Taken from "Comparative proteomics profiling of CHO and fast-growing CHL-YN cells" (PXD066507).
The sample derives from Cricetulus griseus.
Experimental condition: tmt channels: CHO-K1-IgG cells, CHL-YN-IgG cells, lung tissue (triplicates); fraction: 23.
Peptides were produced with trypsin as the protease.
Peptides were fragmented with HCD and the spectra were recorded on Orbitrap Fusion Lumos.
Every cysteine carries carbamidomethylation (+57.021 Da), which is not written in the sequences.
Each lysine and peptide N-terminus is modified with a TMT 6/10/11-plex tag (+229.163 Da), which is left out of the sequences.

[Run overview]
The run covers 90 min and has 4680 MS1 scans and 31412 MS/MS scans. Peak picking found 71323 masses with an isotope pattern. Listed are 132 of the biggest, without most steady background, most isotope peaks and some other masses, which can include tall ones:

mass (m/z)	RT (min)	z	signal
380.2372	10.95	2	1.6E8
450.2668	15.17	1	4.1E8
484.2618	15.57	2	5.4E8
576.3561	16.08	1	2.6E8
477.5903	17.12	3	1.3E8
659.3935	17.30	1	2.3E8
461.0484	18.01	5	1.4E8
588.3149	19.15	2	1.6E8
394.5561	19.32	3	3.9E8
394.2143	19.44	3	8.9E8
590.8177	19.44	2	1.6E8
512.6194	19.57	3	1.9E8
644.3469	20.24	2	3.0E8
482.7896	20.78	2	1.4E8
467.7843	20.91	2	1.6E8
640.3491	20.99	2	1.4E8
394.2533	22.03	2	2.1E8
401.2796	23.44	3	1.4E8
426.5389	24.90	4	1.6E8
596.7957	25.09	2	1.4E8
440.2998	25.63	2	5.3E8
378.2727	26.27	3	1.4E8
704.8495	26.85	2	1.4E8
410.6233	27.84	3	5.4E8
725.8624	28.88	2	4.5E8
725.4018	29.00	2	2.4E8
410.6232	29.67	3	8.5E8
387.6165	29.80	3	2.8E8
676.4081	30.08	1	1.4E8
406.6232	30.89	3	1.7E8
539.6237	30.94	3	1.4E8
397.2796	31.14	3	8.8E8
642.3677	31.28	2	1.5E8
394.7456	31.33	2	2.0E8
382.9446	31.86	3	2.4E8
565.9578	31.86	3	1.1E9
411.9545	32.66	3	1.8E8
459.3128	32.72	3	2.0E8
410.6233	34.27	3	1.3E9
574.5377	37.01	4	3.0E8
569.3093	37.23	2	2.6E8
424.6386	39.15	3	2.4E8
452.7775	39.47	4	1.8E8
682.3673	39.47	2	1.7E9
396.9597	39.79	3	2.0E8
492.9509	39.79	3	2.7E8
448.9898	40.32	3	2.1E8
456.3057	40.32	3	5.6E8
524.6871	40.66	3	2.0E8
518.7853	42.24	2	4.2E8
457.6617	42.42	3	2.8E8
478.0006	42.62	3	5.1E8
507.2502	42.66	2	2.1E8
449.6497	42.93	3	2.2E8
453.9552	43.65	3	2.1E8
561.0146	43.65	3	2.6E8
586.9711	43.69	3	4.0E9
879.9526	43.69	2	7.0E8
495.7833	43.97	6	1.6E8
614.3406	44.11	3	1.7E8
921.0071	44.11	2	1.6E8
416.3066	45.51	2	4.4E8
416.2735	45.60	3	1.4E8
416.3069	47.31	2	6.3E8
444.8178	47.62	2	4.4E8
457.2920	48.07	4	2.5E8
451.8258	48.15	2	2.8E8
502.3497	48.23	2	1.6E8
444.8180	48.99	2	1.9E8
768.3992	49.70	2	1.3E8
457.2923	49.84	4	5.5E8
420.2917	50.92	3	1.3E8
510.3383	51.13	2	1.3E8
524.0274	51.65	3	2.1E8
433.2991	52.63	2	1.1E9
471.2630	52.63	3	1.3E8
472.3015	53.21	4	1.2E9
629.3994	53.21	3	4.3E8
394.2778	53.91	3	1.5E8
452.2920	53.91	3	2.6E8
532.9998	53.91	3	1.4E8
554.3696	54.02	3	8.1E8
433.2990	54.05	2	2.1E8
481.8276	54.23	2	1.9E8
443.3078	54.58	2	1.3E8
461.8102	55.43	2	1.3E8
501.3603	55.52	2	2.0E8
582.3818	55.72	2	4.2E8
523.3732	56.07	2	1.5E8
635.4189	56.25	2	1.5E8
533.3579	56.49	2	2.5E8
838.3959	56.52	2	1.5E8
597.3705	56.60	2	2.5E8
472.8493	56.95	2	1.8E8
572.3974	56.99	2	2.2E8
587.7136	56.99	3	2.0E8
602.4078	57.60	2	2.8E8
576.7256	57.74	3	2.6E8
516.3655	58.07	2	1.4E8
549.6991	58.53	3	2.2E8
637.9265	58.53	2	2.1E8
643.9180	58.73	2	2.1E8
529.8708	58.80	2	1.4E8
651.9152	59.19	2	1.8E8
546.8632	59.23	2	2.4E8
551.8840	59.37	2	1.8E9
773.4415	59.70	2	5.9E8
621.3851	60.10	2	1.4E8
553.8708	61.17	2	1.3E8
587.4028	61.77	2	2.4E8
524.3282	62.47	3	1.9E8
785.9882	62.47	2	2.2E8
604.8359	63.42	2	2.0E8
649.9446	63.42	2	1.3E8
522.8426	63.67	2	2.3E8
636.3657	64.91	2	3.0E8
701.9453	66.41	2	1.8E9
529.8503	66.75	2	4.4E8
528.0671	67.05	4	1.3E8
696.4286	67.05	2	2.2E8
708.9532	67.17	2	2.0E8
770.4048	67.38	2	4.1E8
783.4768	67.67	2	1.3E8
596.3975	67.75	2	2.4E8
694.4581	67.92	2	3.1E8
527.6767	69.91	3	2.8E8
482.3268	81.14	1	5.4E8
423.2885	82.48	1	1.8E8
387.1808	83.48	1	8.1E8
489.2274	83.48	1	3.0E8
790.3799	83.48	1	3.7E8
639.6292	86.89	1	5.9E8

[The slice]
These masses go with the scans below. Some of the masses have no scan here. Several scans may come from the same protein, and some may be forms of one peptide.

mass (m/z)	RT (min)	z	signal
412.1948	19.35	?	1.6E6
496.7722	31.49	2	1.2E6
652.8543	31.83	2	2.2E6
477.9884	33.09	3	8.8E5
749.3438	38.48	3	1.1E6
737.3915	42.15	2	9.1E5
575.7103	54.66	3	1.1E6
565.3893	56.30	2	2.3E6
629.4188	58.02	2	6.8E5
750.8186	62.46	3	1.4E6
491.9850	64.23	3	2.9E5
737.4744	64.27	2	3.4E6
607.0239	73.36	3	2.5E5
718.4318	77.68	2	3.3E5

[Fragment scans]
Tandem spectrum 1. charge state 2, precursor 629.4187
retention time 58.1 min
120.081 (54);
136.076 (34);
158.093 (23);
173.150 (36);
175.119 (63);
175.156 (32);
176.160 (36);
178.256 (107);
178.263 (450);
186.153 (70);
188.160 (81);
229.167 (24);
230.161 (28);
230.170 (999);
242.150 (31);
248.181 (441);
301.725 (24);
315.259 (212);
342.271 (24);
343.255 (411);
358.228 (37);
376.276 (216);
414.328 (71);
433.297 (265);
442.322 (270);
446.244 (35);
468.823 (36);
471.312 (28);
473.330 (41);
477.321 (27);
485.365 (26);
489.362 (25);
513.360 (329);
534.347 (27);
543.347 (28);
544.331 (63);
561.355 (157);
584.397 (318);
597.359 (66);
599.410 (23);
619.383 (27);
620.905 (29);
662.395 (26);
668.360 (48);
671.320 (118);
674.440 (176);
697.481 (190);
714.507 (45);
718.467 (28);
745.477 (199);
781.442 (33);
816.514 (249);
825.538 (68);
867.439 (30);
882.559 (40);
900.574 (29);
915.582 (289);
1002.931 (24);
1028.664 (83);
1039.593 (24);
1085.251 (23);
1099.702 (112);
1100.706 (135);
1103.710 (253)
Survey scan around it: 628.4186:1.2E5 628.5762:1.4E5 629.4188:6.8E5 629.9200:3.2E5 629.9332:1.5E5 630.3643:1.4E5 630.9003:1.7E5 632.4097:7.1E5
Possible peptides: {"LVAALQGK": "99%"}
Protein: E3 ubiquitin-protein ligase HERC2 (Herc2, A0A8C2N1Z2)
Peak identities: whole tag at 230.170, b1 at 343.255, b3 at 513.360, b4 at 584.397, y7 at 915.582, b2 at 442.322, y2 at 433.297, y6 at 816.514, y1 at 376.276, a1 at 315.259, y5 at 745.477, b5 at 697.481, y4 at 674.440, y3 at 561.355, a2 at 414.328, b6 at 825.538, y3-NH3 at 544.331, b7 at 882.559, int LQ at 242.150, prec-NH3 2+ at 620.905, y3-H2O at 543.347, a3 at 485.365

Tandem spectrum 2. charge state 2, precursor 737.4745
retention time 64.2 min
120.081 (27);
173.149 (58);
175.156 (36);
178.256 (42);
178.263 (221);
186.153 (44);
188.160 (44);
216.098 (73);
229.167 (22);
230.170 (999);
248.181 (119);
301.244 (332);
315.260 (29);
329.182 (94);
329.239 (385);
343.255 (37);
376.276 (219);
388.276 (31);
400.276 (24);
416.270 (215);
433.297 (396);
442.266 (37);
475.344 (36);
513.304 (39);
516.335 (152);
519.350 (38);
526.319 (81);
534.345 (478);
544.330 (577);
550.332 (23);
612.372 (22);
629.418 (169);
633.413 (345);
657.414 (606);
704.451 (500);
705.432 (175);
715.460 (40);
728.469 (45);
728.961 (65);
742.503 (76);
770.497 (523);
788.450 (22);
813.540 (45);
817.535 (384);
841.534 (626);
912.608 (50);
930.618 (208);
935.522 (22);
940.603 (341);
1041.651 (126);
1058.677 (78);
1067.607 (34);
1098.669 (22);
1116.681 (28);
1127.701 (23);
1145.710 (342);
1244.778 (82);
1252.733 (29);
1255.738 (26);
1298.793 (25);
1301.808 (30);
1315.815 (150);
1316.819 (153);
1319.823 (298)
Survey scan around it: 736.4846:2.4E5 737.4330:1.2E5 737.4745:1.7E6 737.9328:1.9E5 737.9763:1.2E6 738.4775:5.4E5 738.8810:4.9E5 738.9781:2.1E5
Possible peptides: {"VSQLLAVTGK": "99%"}
Protein: Core-binding factor subunit beta (Cbfb, A0A8C2MWZ8)
Peak identities: whole tag at 230.170, b6 at 841.534, b4 at 657.414, b3 at 544.330, b5 at 770.497, y5 at 704.451, y3 at 534.345, y2 at 433.297, b1 at 329.239, y6 at 817.535, y4 at 633.413, y9 at 1145.710, b7 at 940.603, a1 at 301.244, y1 at 376.276, b2 at 416.270, y7 at 930.618, a4 at 629.418, a3 at 516.335, b8 at 1041.651, int SQL at 329.182, b3-H2O at 526.319, y8 at 1058.677, a5 at 742.503, int SQ at 216.098, prec-NH3 2+ at 728.961, y7-H2O at 912.608, a6 at 813.540, prec-H2O 2+ at 728.469, int SQLL at 442.266, a2 at 388.276, y9-H2O at 1127.701, b9 at 1098.669

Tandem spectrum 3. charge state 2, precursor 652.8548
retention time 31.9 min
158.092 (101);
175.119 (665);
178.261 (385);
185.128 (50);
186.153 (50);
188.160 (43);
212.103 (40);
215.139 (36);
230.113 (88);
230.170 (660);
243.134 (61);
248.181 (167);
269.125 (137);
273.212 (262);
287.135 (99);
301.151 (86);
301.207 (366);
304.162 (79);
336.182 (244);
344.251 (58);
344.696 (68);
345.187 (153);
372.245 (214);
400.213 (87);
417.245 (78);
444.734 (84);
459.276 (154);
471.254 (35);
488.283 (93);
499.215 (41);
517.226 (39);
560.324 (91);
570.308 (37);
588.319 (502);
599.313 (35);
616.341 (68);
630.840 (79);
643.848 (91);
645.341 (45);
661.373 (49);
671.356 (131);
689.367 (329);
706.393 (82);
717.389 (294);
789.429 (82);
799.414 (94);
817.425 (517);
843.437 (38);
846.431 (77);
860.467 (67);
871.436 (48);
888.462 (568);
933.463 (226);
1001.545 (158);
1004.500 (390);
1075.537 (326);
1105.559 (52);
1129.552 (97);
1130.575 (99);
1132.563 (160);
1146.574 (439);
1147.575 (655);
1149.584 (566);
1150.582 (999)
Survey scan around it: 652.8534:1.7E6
Possible peptides: {"AASETQALER": "99%"}
Protein: Oxysterol-binding protein (Osbpl2, G3HGW3)
Peak identities: y1 at 175.119, whole tag at 230.170, b7 at 888.462, b6 at 817.425, b4 at 588.319, y9 at 1004.500, b1 at 301.207, b5 at 689.367, y6 at 717.389, a1 at 273.212, y8 at 933.463, b2 at 372.245, b8 at 1001.545, b3 at 459.276, b5-H2O at 671.356, y1-NH3 at 158.092, y2-NH3 at 287.135, b6-H2O at 799.414, y4 at 488.283, prec-H2O 2+ at 643.848, a4 at 560.324, int TQ at 230.113, int TQA at 301.151, a6 at 789.429, y2 at 304.162, y3 at 417.245, y7 at 846.431, y5 at 616.341, a7 at 860.467, int LE at 243.134, a2 at 344.251, int AL at 185.128, a5 at 661.373, b7-NH3 at 871.436, int TQ-H2O at 212.103, b4-H2O at 570.308, int LE-CO at 215.139, y4-NH3 at 471.254, y5-NH3 at 599.313

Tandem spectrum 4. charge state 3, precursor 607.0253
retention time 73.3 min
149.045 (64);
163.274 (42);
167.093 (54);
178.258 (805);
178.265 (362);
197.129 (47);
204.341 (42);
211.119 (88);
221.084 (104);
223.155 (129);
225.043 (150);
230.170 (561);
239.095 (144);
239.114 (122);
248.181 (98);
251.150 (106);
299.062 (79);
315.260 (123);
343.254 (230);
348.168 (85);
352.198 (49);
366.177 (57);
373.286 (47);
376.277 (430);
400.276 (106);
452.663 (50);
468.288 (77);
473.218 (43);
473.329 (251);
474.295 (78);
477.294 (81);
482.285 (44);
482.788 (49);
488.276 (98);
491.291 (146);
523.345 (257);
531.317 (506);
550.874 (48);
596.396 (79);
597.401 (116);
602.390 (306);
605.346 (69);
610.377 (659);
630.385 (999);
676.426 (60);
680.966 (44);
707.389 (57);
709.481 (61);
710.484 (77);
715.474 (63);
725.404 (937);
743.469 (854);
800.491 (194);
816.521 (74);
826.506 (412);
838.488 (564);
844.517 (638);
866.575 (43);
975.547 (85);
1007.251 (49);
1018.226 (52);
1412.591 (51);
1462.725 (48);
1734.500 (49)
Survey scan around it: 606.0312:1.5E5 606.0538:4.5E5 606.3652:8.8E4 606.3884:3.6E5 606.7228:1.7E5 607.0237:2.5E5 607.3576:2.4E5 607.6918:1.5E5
Possible peptides: {"IMGVLTHLDSFK": "99%"}
Protein: BMS1, ribosome biogenesis factor (Bms1, G3HKS8)
Peak identities: b4 at 630.385, y4 at 725.404, b5 at 743.469, y3 at 610.377, b6 at 844.517, y5 at 838.488, whole tag at 230.170, b3 at 531.317, y1 at 376.277, b6-H2O at 826.506, a4 at 602.390, y2 at 523.345, b1 at 343.254, b7 2+ at 491.291, int HL-CO at 223.155, a1 at 315.260, int TH at 239.114, int HL at 251.150, y6 2+ at 488.276, int TH-CO at 211.119, y6 at 975.547, b2 at 474.295, a6 at 816.521, b9 2+ at 605.346, a5 at 715.474, y4-H2O at 707.389, int HLD at 366.177, int LTH at 352.198, b7-H2O 2+ isotope at 482.788, b7-H2O 2+ at 482.285

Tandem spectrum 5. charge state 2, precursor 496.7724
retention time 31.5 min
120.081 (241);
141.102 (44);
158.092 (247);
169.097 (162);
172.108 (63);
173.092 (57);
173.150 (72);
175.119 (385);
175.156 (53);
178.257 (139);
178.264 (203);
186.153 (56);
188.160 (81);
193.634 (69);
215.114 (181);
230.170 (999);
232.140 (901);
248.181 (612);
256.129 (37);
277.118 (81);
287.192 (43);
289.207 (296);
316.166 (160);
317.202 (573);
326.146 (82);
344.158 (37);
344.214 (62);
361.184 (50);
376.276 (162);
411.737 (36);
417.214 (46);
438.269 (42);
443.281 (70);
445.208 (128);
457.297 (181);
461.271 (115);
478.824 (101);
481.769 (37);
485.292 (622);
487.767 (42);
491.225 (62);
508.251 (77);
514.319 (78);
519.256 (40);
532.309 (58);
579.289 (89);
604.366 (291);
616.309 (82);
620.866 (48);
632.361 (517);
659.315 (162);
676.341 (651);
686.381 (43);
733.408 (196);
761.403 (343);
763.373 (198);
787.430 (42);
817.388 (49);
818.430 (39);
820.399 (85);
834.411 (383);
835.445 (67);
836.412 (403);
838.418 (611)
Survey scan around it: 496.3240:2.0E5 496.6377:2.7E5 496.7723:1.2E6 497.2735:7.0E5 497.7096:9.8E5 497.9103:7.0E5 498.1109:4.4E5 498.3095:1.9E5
Possible peptides: {"SPAFEGR": "99%"}
Protein: Death-inducer obliterator 1 (Dido1, A0A9J7G446)
Peak identities: whole tag at 230.170, y2 at 232.140, y6 at 676.341, b3 at 485.292, b1 at 317.202, b4 at 632.361, y1 at 175.119, b5 at 761.403, a1 at 289.207, a4 at 604.366, y1-NH3 at 158.092, Imm-F at 120.081, a5 at 733.408, y2-NH3 at 215.114, a3 at 457.297, int PA at 169.097, y6-NH3 at 659.315, int PAF at 316.166, int PAFE at 445.208, y5 at 579.289, int FE at 277.118, y4 at 508.251, y4-NH3 at 491.225, y3 at 361.184, int PA-CO at 141.102, prec-H2O 2+ at 487.767, b6 at 818.430, y3-NH3 at 344.158

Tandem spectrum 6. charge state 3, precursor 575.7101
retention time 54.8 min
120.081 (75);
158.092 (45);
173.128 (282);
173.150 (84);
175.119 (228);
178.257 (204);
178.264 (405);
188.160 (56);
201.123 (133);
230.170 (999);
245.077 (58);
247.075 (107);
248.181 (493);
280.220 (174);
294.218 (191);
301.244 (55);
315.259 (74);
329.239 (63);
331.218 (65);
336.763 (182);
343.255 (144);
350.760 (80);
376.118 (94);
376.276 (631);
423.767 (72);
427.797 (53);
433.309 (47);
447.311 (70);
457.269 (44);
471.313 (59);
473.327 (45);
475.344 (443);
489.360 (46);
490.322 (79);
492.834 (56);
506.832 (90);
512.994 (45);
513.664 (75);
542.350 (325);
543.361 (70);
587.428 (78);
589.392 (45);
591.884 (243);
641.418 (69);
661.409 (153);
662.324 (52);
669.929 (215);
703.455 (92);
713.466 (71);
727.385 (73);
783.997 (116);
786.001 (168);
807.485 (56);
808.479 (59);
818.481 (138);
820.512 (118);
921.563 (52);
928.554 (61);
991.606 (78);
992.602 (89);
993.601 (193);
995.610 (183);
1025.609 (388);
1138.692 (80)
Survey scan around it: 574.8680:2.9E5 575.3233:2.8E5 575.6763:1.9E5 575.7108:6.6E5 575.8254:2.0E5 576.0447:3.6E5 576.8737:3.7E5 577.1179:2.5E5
Possible peptides: {"KLPGSAAVVGVIR": "99%"}
Protein: Death-inducer obliterator 1 (Dido1, A0A9J7G446)
Peak identities: whole tag at 230.170, y11 at 1025.609, b7 2+ at 542.350, b8 2+ at 591.884, y1 at 175.119, b10 2+ at 669.929, b1 2+ at 294.218, b6 2+ at 506.832, y12 at 1138.692, b2 2+ at 350.760, b1 at 587.428, y7 at 713.466, y5 at 543.361, b9 2+ at 641.418, y10 at 928.554, b5 2+ at 471.313, b4 2+ at 427.797, y1-NH3 at 158.092

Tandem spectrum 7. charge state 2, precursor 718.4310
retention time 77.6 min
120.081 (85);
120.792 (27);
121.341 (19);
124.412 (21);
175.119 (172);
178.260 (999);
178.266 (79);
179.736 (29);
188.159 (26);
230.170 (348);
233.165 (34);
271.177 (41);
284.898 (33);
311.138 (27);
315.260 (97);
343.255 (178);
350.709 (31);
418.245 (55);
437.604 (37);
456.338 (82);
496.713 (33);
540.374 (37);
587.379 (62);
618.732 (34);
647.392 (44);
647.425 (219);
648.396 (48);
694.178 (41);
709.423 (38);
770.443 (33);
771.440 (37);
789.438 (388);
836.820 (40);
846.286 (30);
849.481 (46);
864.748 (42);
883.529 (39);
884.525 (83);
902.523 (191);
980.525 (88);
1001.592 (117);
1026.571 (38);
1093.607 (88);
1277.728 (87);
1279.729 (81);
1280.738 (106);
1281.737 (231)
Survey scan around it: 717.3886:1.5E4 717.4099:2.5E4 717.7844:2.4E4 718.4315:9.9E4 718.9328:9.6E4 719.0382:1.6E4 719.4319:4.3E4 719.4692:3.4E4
Possible peptides: {"LLMSDIVFIR": "99%"}
Protein: BMS1, ribosome biogenesis factor (Bms1, G3HKS8)
Peak identities: b5 at 789.438, whole tag at 230.170, y5 at 647.425, b6 at 902.523, b1 at 343.255, y1 at 175.119, b7 at 1001.592, a1 at 315.260, y8 at 980.525, y9 at 1093.607, Imm-F at 120.081, b2 at 456.338, b3 at 587.379, y3-NH3 at 418.245, y7 at 849.481, y2-NH3 at 271.177, prec-H2O 2+ at 709.423

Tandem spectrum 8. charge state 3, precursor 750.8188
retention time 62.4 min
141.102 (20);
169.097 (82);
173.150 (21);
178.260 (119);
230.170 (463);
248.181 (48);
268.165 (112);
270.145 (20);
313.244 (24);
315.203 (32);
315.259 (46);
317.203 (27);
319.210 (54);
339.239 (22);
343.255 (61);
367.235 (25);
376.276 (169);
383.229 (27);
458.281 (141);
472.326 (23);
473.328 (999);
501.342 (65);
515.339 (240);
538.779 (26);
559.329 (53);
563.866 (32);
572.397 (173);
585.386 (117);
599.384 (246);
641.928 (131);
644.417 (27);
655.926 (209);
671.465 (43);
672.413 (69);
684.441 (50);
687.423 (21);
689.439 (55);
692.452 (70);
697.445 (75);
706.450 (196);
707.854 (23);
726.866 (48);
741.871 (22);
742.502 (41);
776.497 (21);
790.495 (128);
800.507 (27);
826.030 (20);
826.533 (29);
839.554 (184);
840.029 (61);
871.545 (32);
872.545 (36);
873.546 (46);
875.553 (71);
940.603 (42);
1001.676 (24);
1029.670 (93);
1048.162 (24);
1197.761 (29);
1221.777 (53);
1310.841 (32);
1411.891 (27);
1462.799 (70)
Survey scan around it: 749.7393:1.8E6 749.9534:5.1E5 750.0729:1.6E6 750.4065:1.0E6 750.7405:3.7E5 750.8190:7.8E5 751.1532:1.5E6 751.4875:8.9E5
Possible peptides: {"LDTLKPALTPAVVPK": "99%"}
Protein: Death-inducer obliterator 1 (Dido1, A0A9J7G446)
Peak identities: y2 at 473.328, whole tag at 230.170, b7 2+ at 599.384, b5 2+ at 515.339, b8 2+ at 655.926, b9 2+ at 706.450, y6 at 839.554, y3 at 572.397, y1 at 376.276, b2 at 458.281, b11 2+ at 790.495, int PAV at 268.165, b5 at 1029.670, int PA at 169.097, b9-H2O 2+ at 697.445, b4 at 672.413, b12 2+ at 840.029, b1 at 343.255, y10 at 1221.777, b3 at 559.329, a1 at 315.259, y4 at 671.465, y7 at 940.603, y5 at 742.502, b6 2+ at 563.866, b8 at 1310.841, b7 at 1197.761, b9 at 1411.891, a4 at 644.417, int PALT at 383.229, int PAVV at 367.235, a5 at 1001.676, int DTLK at 687.423, int TPA at 270.145, int PA-CO at 141.102

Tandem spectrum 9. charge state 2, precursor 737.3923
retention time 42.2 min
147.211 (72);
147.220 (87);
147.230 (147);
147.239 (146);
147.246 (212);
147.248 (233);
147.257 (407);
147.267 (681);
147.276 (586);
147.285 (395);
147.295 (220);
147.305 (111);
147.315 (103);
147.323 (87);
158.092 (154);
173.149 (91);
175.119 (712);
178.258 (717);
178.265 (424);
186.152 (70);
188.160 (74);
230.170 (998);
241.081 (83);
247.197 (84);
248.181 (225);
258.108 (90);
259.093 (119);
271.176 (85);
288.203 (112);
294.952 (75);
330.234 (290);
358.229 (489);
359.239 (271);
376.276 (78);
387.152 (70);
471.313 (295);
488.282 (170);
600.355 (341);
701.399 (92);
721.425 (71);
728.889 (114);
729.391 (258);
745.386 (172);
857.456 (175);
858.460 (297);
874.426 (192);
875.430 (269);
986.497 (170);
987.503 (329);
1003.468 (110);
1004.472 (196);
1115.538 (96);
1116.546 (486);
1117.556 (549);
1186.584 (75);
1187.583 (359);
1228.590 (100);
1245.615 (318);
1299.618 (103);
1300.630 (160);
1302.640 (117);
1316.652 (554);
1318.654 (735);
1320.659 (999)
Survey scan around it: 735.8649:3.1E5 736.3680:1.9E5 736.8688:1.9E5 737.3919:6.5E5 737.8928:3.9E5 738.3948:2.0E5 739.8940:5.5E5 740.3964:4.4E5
Possible peptides: {"QLEEQEEALR": "99%"}
Protein: Death-inducer obliterator 1 (Dido1, A0A9J7G446)
Peak identities: whole tag at 230.170, y1 at 175.119, y9 isotope at 1117.556, b1 at 358.229, y9 at 1116.546, b3 at 600.355, b2 at 471.313, a1 at 330.234, y3 at 359.239, b4 at 729.391, y7 at 874.426, b5 at 857.456, y6 at 745.386, y4 at 488.282, b6 at 986.497, y1-NH3 at 158.092, y2 at 288.203, y8 at 1003.468, b7 at 1115.538, a4 at 701.399, y2-NH3 at 271.176, b8 at 1186.584, int EEQ at 387.152

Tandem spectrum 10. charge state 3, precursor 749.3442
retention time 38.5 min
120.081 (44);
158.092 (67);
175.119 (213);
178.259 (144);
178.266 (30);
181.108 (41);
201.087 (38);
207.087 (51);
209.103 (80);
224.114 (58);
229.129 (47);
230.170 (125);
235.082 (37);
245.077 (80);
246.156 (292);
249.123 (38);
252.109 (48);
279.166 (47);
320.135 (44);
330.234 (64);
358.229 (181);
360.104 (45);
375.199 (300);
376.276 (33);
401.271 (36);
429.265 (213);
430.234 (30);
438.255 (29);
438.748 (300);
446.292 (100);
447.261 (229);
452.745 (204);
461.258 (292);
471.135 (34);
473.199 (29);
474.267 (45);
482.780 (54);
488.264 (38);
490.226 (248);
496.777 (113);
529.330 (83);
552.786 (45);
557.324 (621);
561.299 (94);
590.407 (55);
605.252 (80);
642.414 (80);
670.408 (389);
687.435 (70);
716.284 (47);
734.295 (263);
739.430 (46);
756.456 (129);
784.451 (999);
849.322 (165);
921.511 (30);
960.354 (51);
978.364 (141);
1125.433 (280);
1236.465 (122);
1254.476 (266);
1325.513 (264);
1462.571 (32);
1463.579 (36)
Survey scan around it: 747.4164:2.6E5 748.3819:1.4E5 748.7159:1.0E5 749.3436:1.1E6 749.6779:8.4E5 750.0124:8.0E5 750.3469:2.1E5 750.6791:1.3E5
Possible peptides: {"QAQLNHAEFEDEDDEAR": "99%"}
Protein: BMS1, ribosome biogenesis factor (Bms1, G3HKS8)
Peak identities: b5 at 784.451, b3 at 557.324, b4 at 670.408, y3 at 375.199, b6 2+ at 461.258, y2 at 246.156, y9 at 1125.433, y10 at 1254.476, y11 at 1325.513, y6 at 734.295, y4 at 490.226, y1 at 175.119, b2 at 429.265, b6-NH3 2+ at 452.745, b1 at 358.229, y7 at 849.322, y8 at 978.364, a5 at 756.456, whole tag at 230.170, y10-H2O at 1236.465, b7 2+ at 496.777, b8 2+ at 561.299, a3 at 529.330, y5 at 605.252, int HA at 209.103, int ED at 245.077, a4 at 642.414, y1-NH3 at 158.092, a1 at 330.234, int NH-CO at 224.114, y8-H2O at 960.354, int NH at 252.109, y2-NH3 at 229.129, y6-H2O at 716.284, int DED at 360.104, b8-NH3 2+ at 552.786, Imm-F at 120.081, int HA-CO at 181.108, int AE at 201.087, b7-NH3 2+ at 488.264, y12 isotope at 1463.579, a2 at 401.271, y12 at 1462.571, b6 at 921.511, y4-NH3 at 473.199

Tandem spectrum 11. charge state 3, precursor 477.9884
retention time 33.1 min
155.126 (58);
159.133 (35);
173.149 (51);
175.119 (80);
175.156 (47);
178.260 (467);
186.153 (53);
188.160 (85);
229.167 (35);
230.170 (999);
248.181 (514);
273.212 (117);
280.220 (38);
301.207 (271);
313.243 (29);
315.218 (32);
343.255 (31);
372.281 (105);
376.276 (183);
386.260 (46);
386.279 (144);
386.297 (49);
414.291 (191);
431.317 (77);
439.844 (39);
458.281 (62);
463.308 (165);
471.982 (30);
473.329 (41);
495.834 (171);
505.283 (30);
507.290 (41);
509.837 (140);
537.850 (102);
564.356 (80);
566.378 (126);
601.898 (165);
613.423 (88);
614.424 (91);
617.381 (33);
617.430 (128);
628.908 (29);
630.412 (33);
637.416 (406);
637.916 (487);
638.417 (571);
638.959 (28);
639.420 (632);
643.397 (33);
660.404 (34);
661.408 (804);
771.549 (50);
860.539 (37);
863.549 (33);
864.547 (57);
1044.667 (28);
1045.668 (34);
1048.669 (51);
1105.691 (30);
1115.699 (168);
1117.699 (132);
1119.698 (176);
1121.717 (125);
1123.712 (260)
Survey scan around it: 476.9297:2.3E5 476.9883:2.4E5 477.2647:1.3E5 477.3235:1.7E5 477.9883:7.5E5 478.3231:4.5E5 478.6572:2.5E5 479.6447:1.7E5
Possible peptides: {"AIKPTSK": "99%"}
Protein: Death-inducer obliterator 1 (Dido1, A0A9J7G446)
Peak identities: whole tag at 230.170, y4 at 661.408, b1 at 301.207, b2 at 414.291, y1 at 376.276, y2 at 463.308, b3 2+ at 386.279, y5 2+ at 509.837, y6 2+ at 566.378, a1 at 273.212, y3 at 564.356, b3 at 771.549, a2 at 386.297, y4-H2O at 643.397, prec-H2O 3+ at 471.982

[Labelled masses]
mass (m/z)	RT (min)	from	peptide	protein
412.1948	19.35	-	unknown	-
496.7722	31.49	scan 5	SPAFEGR	Dido1
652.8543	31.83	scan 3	AASETQALER	Osbpl2
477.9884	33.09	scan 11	AIKPTSK	Dido1
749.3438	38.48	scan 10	QAQLNHAEFEDEDDEAR	Bms1
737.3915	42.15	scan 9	QLEEQEEALR	Dido1
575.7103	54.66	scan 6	KLPGSAAVVGVIR	Dido1
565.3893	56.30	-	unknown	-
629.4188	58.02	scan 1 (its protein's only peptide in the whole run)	LVAALQGK	Herc2 (rests on one peptide)
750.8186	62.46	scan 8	LDTLKPALTPAVVPK	Dido1
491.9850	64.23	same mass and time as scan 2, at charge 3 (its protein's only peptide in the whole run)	VSQLLAVTGK	Cbfb (rests on one peptide)
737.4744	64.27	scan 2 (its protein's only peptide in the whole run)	VSQLLAVTGK	Cbfb (rests on one peptide)
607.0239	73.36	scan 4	IMGVLTHLDSFK	Bms1
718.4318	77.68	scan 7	LLMSDIVFIR	Bms1

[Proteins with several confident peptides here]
- Scans 4, 7 and 10: 3 peptides of BMS1, ribosome biogenesis factor (Bms1, G3HKS8). These scans cover residues 179-190, 854-870 and 1086-1095 of its 1276 residues.
- Scans 5, 6, 8, 9 and 11: 5 peptides of Death-inducer obliterator 1 (Dido1, A0A9J7G446). These scans cover residues 15-21, 627-639, 1035-1049, 1531-1540 and 2140-2146 of its 2302 residues.